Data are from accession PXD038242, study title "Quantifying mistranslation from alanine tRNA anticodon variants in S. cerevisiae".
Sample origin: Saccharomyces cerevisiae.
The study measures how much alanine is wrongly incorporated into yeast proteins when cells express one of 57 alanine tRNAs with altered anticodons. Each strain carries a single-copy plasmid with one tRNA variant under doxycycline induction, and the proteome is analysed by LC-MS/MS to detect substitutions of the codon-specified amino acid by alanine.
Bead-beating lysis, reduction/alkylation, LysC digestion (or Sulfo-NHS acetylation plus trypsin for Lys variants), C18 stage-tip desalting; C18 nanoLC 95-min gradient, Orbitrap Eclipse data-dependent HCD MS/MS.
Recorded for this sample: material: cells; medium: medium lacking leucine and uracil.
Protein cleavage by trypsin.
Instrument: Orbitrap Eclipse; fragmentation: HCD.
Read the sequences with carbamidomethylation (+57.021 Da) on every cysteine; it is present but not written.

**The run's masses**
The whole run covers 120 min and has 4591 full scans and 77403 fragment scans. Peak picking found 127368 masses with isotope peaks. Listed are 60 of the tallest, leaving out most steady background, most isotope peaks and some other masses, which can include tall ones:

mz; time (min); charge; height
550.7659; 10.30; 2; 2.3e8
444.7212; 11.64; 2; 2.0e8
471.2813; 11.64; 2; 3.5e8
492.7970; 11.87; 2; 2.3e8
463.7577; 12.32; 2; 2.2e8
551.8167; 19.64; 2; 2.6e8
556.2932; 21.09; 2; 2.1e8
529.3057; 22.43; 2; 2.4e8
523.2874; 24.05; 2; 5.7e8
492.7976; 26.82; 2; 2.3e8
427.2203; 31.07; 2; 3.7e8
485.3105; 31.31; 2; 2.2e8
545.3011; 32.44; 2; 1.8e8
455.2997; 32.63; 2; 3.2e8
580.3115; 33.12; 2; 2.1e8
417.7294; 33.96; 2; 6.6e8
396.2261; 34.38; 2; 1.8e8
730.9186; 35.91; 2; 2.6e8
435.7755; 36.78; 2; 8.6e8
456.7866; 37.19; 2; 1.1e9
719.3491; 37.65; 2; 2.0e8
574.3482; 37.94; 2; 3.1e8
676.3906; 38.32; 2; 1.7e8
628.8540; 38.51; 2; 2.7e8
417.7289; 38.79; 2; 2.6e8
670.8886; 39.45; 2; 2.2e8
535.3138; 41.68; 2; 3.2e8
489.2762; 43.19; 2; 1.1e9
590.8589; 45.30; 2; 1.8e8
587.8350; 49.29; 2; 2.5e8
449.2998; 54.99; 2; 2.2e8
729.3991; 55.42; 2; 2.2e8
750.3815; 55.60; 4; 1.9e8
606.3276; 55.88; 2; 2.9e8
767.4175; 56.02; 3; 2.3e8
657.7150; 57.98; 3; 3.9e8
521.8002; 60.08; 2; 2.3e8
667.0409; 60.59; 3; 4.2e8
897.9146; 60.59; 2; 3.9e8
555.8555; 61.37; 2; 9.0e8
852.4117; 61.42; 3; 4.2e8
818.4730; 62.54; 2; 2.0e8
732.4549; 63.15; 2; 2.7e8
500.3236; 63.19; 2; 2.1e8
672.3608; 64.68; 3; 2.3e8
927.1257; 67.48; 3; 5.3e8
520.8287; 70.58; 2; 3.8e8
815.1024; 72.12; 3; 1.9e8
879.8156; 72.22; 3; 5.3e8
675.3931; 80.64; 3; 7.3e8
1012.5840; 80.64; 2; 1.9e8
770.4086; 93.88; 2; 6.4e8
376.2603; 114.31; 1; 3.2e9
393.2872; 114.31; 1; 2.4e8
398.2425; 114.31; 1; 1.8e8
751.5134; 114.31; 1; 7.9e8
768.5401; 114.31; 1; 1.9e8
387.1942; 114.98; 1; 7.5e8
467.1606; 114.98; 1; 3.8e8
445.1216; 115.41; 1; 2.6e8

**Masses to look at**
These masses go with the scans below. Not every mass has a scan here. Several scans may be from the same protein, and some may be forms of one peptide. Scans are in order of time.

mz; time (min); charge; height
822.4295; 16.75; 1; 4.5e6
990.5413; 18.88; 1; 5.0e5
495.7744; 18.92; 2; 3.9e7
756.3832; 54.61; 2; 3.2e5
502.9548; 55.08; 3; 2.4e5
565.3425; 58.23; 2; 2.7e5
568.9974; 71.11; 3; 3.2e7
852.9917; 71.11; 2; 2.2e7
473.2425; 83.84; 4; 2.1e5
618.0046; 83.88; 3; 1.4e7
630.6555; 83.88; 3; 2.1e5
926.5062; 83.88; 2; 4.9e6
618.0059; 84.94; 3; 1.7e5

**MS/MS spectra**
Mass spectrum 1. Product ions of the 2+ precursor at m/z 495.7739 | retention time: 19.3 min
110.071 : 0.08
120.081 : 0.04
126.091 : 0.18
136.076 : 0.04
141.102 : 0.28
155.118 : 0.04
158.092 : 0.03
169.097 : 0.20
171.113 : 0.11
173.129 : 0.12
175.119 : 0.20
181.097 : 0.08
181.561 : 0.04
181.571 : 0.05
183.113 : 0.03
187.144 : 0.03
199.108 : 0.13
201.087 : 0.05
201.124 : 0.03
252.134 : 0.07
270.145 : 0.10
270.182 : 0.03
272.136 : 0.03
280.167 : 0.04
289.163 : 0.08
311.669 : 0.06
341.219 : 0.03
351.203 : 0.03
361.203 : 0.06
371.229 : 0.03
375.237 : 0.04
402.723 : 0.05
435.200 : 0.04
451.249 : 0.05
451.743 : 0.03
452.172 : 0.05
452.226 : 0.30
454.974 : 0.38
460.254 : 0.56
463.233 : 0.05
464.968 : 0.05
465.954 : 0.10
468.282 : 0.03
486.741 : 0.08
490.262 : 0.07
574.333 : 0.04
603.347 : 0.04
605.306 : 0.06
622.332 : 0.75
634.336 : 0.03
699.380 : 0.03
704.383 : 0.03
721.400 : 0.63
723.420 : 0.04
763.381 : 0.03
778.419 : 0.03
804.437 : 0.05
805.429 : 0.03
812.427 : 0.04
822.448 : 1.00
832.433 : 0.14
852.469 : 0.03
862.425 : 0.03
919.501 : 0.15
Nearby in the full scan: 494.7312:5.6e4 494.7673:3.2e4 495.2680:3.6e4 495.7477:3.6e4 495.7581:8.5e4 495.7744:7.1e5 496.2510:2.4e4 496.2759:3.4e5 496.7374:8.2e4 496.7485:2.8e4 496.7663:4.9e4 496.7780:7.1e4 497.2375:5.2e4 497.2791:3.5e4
Best candidate: APTVK[Acetyl]YNR, almost certain, 99%
Fragment ions:
immonium K(ac)-NH3: 126.091
immonium Y: 136.076
a2: 141.102
y1-NH3: 158.092
b2: 169.097
internal PT-CO: 171.113
internal TV-CO: 173.129
y1: 175.119
internal PT-H2O: 181.097
internal TV-H2O: 183.113
internal PT: 199.108
internal TV: 201.124
b3-H2O: 252.134
b3: 270.145
internal VK[Acetyl]: 270.182
y2-NH3: 272.136
y2: 289.163
y4^2: 311.669
b4-H2O: 351.203
y5^2: 361.203
internal TVK[Acetyl]: 371.229
y6-H2O^2: 402.723
y3-NH3: 435.200
y7-H2O^2: 451.249
y7-NH3^2: 451.743
y3: 452.226
y7^2: 460.254
internal PTVK[Acetyl]: 468.282
y4-NH3: 605.306
y4: 622.332
y5: 721.400
y6-H2O: 804.437
y6-NH3: 805.429
y6: 822.448
y7: 919.501

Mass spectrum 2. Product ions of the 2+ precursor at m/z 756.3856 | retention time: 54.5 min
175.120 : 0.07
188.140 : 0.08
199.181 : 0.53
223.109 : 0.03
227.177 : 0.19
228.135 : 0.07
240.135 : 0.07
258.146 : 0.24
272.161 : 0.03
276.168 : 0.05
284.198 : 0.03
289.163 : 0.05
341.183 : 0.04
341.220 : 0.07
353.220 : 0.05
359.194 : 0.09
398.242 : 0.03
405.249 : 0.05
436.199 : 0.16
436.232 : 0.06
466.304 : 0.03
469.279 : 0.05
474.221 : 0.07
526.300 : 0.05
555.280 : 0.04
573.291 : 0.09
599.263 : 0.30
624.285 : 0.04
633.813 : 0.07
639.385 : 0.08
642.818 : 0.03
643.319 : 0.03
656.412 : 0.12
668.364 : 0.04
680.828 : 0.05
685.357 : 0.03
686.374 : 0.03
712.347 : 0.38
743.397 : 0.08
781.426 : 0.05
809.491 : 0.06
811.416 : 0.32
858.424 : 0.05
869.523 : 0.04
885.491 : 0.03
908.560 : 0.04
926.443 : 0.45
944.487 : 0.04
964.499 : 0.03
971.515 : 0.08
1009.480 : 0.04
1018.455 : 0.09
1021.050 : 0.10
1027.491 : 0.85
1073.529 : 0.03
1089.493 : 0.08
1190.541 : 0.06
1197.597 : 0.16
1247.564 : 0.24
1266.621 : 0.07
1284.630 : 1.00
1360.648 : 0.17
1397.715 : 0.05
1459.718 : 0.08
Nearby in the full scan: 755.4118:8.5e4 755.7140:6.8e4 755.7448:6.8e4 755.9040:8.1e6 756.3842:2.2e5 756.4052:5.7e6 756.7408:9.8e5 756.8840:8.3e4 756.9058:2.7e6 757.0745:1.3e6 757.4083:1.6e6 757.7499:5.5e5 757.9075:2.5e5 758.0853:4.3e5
Best candidate: LNPNEYFSVTTAR, about even, 40%
Fragment ions:
y1: 175.120
b2: 228.135
y11-H2O^2: 633.813
y11^2: 642.818
y11^2 iso1: 643.319
y7: 781.426
y8: 944.487
y9: 1073.529
y11: 1284.630

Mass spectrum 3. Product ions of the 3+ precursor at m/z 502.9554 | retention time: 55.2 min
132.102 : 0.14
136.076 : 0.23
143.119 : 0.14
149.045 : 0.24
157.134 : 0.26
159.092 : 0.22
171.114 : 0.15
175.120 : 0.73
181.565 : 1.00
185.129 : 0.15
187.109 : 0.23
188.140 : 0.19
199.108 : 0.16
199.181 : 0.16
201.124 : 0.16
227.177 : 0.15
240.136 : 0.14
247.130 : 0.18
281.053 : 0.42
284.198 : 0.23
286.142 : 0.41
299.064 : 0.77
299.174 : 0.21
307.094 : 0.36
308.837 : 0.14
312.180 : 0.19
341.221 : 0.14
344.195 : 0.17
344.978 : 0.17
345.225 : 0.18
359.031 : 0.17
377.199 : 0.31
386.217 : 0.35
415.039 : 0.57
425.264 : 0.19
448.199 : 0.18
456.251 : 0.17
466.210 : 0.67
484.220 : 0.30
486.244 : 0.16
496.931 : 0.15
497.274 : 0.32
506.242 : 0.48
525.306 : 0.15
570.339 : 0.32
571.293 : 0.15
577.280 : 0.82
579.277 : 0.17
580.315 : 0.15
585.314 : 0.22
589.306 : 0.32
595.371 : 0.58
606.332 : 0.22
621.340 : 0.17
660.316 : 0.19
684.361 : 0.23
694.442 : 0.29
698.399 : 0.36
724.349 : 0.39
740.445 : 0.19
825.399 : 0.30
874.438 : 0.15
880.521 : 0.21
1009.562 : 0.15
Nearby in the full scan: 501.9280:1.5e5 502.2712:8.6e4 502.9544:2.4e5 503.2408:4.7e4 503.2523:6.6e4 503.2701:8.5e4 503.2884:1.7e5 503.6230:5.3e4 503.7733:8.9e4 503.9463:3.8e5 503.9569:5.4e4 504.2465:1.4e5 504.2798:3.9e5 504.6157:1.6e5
Best candidate: LK[Acetyl]DVEWVK[Acetyl]LHR, highly likely, 90%
Fragment ions:
immonium K(ac): 143.119
immonium W: 159.092
y1: 175.120
b2: 284.198
y2: 312.180
y3: 425.264
y4: 595.371
y5: 694.442
y6: 880.521
y7: 1009.562

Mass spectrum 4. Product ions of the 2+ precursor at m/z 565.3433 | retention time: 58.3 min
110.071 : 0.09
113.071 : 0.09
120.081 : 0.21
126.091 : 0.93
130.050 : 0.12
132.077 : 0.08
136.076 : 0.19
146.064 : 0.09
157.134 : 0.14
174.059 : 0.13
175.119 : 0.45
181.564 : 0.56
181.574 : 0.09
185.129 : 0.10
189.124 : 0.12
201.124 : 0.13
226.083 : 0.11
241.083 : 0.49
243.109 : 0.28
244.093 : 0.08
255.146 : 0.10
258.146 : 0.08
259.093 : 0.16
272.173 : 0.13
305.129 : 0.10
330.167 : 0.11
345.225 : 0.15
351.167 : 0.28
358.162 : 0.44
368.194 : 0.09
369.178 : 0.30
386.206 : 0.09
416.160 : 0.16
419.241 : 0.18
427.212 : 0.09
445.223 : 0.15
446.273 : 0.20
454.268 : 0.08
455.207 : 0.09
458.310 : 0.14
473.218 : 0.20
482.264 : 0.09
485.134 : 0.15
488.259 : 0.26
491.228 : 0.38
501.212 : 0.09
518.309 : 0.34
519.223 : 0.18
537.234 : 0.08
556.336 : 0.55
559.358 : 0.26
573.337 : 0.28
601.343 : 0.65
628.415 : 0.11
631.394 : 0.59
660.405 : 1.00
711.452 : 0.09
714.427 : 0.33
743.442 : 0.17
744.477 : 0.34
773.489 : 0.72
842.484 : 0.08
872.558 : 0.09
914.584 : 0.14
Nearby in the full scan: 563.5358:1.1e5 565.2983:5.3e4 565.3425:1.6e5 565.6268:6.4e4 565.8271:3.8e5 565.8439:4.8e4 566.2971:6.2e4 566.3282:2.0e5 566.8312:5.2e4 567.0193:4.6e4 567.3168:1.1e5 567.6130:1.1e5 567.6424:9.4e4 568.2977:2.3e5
Best candidate: QSK[Acetyl]IIVFPR, almost certain, 99%
Fragment ions:
immonium F: 120.081
immonium K(ac)-NH3: 126.091
y1: 175.119
y2-NH3: 255.146
y2: 272.173
b3-H2O: 368.194
b3-NH3: 369.178
b3: 386.206
y3: 419.241
b4-NH3: 482.264
y4: 518.309
parent-H2O^2: 556.336
y5: 631.394
y6: 744.477
y7: 914.584

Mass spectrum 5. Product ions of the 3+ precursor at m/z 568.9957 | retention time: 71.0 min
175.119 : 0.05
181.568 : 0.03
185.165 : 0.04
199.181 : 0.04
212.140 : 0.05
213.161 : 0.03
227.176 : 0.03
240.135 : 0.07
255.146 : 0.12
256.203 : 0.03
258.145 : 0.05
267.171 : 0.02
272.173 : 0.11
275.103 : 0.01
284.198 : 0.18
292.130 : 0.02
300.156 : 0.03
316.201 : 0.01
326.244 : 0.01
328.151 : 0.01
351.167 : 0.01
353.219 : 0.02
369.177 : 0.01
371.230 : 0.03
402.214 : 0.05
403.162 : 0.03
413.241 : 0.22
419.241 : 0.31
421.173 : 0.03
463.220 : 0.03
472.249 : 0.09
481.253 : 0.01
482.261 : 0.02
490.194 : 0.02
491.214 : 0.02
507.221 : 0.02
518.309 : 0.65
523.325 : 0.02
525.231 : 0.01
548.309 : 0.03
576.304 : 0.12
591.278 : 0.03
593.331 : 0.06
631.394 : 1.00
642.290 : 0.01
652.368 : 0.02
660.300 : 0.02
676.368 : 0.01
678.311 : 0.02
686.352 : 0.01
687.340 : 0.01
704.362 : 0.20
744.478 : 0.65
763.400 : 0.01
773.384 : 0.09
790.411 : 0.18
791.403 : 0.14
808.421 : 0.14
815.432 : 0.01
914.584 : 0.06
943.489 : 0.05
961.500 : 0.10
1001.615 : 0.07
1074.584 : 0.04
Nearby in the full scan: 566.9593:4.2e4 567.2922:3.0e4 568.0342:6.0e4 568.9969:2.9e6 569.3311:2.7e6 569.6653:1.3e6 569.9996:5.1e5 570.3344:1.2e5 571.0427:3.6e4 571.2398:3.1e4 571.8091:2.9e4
Against scan 4, the neutral mass is about 575.29 Da heavier. Recurring here: that scan's y1, y2, y3, y4, y5, y6 and y7. Moved by the same mass: that scan's b3 to 961.500 (b7 here).
Best candidate: LK[Acetyl]EYQSK[Acetyl]IIVFPR, more likely than not, 65% or [Acetyl]-LKEYQSK[Acetyl]IIVFPR, less likely, 15%
Positional isomers that this scan does not fully resolve.
Fragment ions, taking the likeliest candidate:
y1: 175.119
internal IV-CO: 185.165
internal II-CO: 199.181
internal IV: 213.161
internal II: 227.176
internal SK[Acetyl]-H2O: 240.135
y2-NH3: 255.146
a2: 256.203
internal SK[Acetyl]: 258.145
b2-NH3: 267.171
y2: 272.173
b2: 284.198
internal YQ: 292.130
internal K[Acetyl]E: 300.156
y5^2: 316.201
internal IIV: 326.244
internal SK[Acetyl]I-H2O: 353.219
internal SK[Acetyl]I: 371.230
y3-NH3: 402.214
internal EYQ-H2O: 403.162
b3: 413.241
y3: 419.241
internal EYQ: 421.173
internal K[Acetyl]EY: 463.220
b7-H2O^2: 472.249
b7^2: 481.253
y4: 518.309
a4: 548.309
b4: 576.304
internal K[Acetyl]EYQ: 591.278
y5: 631.394
a5: 676.368
b5-H2O: 686.352
b5-NH3: 687.340
b5: 704.362
y6: 744.478
b6-H2O: 773.384
y7: 914.584
b7-H2O: 943.489
b7: 961.500
y8: 1001.615
b8: 1074.584

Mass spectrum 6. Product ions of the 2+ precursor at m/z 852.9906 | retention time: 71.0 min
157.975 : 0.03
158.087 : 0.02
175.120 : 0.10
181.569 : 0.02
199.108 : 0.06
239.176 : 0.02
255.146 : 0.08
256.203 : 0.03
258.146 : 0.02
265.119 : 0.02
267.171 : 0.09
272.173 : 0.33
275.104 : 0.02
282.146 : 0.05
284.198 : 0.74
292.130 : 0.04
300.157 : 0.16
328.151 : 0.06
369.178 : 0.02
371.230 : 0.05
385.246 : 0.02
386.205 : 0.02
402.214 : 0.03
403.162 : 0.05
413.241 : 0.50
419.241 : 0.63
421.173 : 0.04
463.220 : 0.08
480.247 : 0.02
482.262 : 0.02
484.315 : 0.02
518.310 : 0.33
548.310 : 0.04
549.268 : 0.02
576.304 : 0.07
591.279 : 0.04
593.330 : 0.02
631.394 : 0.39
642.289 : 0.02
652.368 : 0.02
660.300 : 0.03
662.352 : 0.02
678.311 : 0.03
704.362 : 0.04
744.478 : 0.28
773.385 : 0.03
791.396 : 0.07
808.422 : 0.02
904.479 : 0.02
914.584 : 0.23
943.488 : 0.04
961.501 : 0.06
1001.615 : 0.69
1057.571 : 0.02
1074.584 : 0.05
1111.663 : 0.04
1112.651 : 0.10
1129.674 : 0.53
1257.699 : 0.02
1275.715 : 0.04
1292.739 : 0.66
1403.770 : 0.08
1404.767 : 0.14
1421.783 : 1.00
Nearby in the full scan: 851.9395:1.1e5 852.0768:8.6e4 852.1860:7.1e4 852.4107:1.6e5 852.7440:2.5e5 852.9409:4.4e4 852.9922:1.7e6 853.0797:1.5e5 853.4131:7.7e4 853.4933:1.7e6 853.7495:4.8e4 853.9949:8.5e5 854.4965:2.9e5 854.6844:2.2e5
Against scan 4, the neutral mass is about 575.29 Da heavier. Recurring here: that scan's y1, y2, y3, y4, y5, y6 and y7. Shifted by that mass: that scan's b3 to 961.501 (b7 here).
Best candidate: LK[Acetyl]EYQSK[Acetyl]IIVFPR, highly likely, 90%
Fragment ions:
y1: 175.120
y2-NH3: 255.146
a2: 256.203
internal SK[Acetyl]: 258.146
b2-NH3: 267.171
y2: 272.173
internal K[Acetyl]E-H2O: 282.146
b2: 284.198
internal YQ: 292.130
internal K[Acetyl]E: 300.157
internal SK[Acetyl]I: 371.230
a3: 385.246
internal QSK[Acetyl]: 386.205
y3-NH3: 402.214
internal EYQ-H2O: 403.162
b3: 413.241
y3: 419.241
internal EYQ: 421.173
internal K[Acetyl]EY: 463.220
internal SK[Acetyl]II: 484.315
y4: 518.310
a4: 548.310
internal YQSK[Acetyl]: 549.268
b4: 576.304
internal K[Acetyl]EYQ: 591.279
y5: 631.394
b5: 704.362
y6: 744.478
b6-H2O: 773.385
b6: 791.396
y7: 914.584
b7-H2O: 943.488
b7: 961.501
y8: 1001.615
b8: 1074.584
y9-H2O: 1111.663
y9-NH3: 1112.651
y9: 1129.674
y10-NH3: 1275.715
y10: 1292.739
y11-H2O: 1403.770
y11-NH3: 1404.767
y11: 1421.783

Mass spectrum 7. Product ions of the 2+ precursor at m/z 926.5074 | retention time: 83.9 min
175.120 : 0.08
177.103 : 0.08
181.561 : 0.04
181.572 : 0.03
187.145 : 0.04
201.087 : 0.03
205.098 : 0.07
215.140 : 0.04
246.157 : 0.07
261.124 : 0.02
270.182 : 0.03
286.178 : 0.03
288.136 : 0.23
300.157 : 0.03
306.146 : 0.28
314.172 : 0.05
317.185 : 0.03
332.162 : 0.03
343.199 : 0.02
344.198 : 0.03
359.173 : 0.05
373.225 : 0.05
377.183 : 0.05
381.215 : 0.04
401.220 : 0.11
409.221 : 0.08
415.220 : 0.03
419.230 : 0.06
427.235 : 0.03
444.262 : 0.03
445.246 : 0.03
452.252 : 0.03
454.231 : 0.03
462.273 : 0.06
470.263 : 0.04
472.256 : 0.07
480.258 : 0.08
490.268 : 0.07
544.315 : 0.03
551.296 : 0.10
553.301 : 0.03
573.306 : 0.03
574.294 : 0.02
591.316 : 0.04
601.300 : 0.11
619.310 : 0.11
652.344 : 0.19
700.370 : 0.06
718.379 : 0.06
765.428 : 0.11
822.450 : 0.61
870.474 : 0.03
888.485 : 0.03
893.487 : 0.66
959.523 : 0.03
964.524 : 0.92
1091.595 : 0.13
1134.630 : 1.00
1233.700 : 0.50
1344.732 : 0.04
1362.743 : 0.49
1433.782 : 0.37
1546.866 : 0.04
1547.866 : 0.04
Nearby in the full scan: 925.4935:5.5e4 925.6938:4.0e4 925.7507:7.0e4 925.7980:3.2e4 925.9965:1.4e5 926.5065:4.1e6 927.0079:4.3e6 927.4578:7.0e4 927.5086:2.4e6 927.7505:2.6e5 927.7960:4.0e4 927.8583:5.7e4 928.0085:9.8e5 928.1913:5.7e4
Best candidate: GFTLAEVK[Acetyl]AAGLTAAYAR, almost certain, 99%
Fragment ions:
y1: 175.120
a2: 177.103
internal TL-CO: 187.145
internal AE: 201.087
b2: 205.098
internal TL: 215.140
y2: 246.157
internal VK[Acetyl]: 270.182
internal TLA: 286.178
b3-H2O: 288.136
internal AEV: 300.157
b3: 306.146
internal LAE: 314.172
internal AGLT: 343.199
internal AAYA: 377.183
b4-H2O: 401.220
y3: 409.221
internal TLAE: 415.220
b4: 419.230
a5: 462.273
internal AEVK[Acetyl]: 470.263
b5-H2O: 472.256
y4: 480.258
b5: 490.268
y5: 551.296
a6: 591.316
b6-H2O: 601.300
b6: 619.310
y6: 652.344
b7-H2O: 700.370
b7: 718.379
y7: 765.428
y8: 822.450
b8-H2O: 870.474
b8: 888.485
y9: 893.487
b9: 959.523
y10: 964.524
y11: 1134.630
y12: 1233.700
y13-H2O: 1344.732
y13: 1362.743
y14: 1433.782
y15: 1546.866
y15 iso1: 1547.866

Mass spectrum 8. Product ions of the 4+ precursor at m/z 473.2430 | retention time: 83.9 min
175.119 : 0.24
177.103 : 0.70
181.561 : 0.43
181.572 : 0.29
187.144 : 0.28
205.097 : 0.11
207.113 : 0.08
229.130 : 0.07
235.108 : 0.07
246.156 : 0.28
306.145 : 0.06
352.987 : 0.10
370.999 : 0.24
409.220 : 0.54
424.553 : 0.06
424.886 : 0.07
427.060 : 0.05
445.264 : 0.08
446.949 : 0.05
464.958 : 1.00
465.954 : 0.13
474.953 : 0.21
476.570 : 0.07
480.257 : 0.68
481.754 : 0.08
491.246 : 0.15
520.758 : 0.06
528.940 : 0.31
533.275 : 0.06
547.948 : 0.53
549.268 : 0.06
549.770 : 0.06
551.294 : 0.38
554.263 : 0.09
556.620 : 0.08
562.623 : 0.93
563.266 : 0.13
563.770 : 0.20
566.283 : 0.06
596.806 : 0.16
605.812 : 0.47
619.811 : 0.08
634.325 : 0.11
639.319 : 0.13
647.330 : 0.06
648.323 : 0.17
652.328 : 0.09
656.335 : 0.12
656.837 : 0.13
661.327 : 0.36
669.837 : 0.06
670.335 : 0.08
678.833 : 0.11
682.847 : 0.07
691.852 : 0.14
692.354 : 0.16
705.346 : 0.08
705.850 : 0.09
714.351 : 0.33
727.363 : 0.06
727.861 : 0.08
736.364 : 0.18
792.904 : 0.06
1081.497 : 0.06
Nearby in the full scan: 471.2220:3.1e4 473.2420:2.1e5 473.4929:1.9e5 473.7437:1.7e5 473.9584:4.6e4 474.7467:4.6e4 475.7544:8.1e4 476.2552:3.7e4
Best candidate: none found

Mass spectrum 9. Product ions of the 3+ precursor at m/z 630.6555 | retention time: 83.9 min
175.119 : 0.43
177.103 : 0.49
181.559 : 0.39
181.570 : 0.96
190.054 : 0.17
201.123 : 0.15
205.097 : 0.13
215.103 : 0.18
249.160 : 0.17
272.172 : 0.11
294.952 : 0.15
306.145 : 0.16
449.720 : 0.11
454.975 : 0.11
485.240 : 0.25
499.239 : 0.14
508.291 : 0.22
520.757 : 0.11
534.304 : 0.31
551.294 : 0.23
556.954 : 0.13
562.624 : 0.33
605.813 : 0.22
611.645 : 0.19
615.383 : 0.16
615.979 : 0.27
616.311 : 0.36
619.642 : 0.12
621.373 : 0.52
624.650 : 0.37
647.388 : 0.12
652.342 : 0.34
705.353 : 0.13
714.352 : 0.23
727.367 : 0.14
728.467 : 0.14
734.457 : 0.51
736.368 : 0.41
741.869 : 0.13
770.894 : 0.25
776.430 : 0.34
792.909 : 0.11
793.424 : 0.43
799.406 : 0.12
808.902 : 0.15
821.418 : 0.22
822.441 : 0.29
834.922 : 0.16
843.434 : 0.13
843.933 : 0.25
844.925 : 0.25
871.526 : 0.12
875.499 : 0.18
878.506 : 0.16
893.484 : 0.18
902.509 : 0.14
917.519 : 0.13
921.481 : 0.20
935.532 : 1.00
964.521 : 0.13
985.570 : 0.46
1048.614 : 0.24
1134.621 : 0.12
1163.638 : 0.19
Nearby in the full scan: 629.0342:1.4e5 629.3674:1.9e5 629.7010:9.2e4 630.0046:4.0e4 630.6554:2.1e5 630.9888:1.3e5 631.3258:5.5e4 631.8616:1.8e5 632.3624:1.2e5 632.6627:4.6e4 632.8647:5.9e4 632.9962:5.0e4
Best candidate: not identified

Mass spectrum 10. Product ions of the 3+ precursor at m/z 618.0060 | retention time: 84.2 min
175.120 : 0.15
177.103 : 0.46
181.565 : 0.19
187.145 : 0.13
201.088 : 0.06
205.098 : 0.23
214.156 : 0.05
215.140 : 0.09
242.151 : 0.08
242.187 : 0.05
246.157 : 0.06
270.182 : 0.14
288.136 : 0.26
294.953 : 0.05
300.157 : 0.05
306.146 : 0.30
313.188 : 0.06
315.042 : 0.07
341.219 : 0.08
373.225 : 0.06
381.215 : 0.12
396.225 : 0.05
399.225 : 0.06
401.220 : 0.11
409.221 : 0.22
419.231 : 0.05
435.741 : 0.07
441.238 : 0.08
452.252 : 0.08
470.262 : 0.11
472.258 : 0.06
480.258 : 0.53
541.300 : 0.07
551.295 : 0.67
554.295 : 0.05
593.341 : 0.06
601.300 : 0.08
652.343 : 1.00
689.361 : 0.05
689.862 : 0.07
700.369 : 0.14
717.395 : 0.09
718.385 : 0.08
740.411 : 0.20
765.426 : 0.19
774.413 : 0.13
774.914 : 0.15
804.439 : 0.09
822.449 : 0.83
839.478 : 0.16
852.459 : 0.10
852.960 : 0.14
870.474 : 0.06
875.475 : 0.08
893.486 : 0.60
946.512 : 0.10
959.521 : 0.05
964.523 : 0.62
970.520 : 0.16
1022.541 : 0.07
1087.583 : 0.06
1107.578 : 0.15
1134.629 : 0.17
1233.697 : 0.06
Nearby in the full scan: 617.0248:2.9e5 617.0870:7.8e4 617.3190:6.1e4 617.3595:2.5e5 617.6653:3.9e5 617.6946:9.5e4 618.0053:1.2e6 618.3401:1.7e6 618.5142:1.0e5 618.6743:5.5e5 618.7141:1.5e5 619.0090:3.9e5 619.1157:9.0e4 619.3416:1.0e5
Same neutral mass as scan 7, at another charge and at about the same time. Recurring here: scan 7's y5, y6, y7, y8, y9, y10, y11 and y12.
Best candidate: GFTLAEVK[Acetyl]AAGLTAAYAR, almost certain, 99%
Fragment ions:
y1: 175.120
a2: 177.103
internal TL-CO: 187.145
internal AE: 201.088
b2: 205.098
internal K[Acetyl]A-CO: 214.156
internal TL: 215.140
internal K[Acetyl]A: 242.151
internal VK[Acetyl]-CO: 242.187
y2: 246.157
internal VK[Acetyl]: 270.182
b3-H2O: 288.136
internal AEV: 300.157
b3: 306.146
internal K[Acetyl]AA: 313.188
internal VK[Acetyl]A: 341.219
internal EVK[Acetyl]-H2O: 381.215
internal EVK[Acetyl]: 399.225
b4-H2O: 401.220
y3: 409.221
b4: 419.231
b8-H2O^2: 435.741
internal AEVK[Acetyl]: 470.262
b5-H2O: 472.258
y4: 480.258
y5: 551.295
b6-H2O: 601.300
y6: 652.343
b7-H2O: 700.369
y14^2: 717.395
b7: 718.385
y7: 765.426
y8-H2O: 804.439
y8: 822.449
b8-H2O: 870.474
y9-H2O: 875.475
y9: 893.486
y10-H2O: 946.512
b9: 959.521
y10: 964.523
b11: 1087.583
y11: 1134.629
y12: 1233.697

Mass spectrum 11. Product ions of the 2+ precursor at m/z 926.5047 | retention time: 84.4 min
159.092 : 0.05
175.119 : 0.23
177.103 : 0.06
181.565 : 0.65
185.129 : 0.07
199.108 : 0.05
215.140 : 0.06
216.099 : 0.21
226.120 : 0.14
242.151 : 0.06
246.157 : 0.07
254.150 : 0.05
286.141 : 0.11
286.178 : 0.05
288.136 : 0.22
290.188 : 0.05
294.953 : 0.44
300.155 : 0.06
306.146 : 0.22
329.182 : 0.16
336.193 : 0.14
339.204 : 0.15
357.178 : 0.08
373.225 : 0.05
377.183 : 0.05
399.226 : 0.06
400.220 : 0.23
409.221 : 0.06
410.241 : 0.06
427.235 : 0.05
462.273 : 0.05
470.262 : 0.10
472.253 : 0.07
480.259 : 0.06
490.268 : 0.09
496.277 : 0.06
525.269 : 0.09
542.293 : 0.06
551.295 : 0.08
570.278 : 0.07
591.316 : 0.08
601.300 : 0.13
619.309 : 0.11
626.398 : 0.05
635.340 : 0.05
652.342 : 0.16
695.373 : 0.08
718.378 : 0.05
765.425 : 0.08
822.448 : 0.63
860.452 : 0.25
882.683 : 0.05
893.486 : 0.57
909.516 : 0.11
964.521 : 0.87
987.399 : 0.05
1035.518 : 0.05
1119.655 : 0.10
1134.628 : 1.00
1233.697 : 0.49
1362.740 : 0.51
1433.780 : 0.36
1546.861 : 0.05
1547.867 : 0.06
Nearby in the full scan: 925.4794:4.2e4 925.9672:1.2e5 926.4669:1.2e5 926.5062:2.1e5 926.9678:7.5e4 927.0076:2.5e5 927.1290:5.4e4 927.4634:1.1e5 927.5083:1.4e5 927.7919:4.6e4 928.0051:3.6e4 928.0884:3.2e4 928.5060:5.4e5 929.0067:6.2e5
Same neutral mass as scan 10, in a different charge state and at about the same time. The peaks in common include that scan's y5, y6, y7, y8, y9, y10, y11 and y12.
Best candidate: GFTLAEVK[Acetyl]AAGLTAAYAR, almost certain, 99%
Fragment ions:
y1: 175.119
a2: 177.103
internal LA: 185.129
internal TL: 215.140
internal K[Acetyl]A: 242.151
y2: 246.157
internal TLA: 286.178
b3-H2O: 288.136
internal AEV: 300.155
b3: 306.146
internal AAYA: 377.183
internal EVK[Acetyl]: 399.226
y3: 409.221
a5: 462.273
internal AEVK[Acetyl]: 470.262
b5-H2O: 472.253
y4: 480.259
b5: 490.268
y5: 551.295
a6: 591.316
b6-H2O: 601.300
b6: 619.309
y6: 652.342
b7: 718.378
y7: 765.425
y8: 822.448
y9: 893.486
y10: 964.521
y11: 1134.628
y12: 1233.697
y13: 1362.740
y14: 1433.780
y15: 1546.861
y15 iso1: 1547.867

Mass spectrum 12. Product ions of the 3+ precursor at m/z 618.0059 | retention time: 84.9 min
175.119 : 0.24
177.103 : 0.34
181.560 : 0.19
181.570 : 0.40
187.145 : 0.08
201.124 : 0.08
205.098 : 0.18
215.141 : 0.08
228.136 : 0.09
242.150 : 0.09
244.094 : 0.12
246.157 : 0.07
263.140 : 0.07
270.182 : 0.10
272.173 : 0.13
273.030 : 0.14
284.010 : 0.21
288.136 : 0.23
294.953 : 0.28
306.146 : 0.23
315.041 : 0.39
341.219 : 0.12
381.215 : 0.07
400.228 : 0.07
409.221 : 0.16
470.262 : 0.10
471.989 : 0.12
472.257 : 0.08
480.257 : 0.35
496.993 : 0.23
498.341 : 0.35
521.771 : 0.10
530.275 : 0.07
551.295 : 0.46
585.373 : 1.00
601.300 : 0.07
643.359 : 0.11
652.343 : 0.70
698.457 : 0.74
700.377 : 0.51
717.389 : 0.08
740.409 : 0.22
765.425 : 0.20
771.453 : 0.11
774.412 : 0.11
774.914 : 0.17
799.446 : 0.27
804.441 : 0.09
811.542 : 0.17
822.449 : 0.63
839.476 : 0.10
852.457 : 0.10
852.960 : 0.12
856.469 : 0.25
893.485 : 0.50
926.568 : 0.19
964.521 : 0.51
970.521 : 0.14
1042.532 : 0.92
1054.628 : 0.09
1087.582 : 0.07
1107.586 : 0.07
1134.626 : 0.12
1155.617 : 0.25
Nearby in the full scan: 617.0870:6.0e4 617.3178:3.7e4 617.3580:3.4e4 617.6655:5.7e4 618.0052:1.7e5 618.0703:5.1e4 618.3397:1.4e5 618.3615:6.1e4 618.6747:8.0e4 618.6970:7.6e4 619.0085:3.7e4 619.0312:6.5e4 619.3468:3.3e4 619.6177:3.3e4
Same precursor as scan 10. Recurring here: that scan's y5, y6, y7, y8, y9, y10, y11 and y14^2.
Best candidate: GFTLAEVK[Acetyl]AAGLTAAYAR, almost certain, 99%
Fragment ions:
y1: 175.119
a2: 177.103
b2: 205.098
internal AGL: 242.150
y2: 246.157
b3-H2O: 288.136
b3: 306.146
internal VK[Acetyl]A: 341.219
y3: 409.221
internal AEVK[Acetyl]: 470.262
b5-H2O: 472.257
y4: 480.257
y5: 551.295
b6-H2O: 601.300
y6: 652.343
y14^2: 717.389
y7: 765.425
y8-H2O: 804.441
y8: 822.449
y9: 893.485
y10: 964.521
b11: 1087.582
y11: 1134.626
Probable co-eluting peptide: RPEFIGVGADLISPLLR (3+, m/z 618.36): y4 498.341, b4 530.275, y5 585.373, b5 643.359, y6 698.457, b6 700.377, b7 799.446, y7 811.542, b8 856.469, y8 926.568, b10 1042.532, y10 1054.628, b11 1155.617

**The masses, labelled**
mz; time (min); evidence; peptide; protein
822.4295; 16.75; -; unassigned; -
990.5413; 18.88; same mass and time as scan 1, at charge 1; APTVK[Acetyl]YNR; RPL13A (or a close relative)
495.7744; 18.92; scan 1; APTVK[Acetyl]YNR; RPL13A (or a close relative)
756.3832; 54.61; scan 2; LNPNEYFSVTTAR (only a guess); SWI3, if the peptide is right
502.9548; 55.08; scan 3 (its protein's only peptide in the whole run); LK[Acetyl]DVEWVK[Acetyl]LHR; RMP1 (rests on one peptide)
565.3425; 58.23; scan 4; QSK[Acetyl]IIVFPR; RPL13A (or a close relative)
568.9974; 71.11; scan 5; LK[Acetyl]EYQSK[Acetyl]IIVFPR (uncertain); RPL13A (or a close relative), if the peptide is right
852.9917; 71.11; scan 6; LK[Acetyl]EYQSK[Acetyl]IIVFPR; RPL13A (or a close relative)
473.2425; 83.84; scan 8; unassigned; -
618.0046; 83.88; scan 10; GFTLAEVK[Acetyl]AAGLTAAYAR; RPL13A (or a close relative)
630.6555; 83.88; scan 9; unassigned; -
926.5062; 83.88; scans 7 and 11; GFTLAEVK[Acetyl]AAGLTAAYAR; RPL13A (or a close relative)
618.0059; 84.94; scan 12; GFTLAEVK[Acetyl]AAGLTAAYAR; RPL13A (or a close relative)

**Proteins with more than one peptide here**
- Scans 1, 4, 6, 7, 10, 11 and 12: 4 peptides of Large ribosomal subunit protein eL13A (RPL13A, Q12690). These scans cover residues 60-67, 74-91 and 116-128 of its 199 residues. Each could also come from a close relative. Scan 5 may belong here too.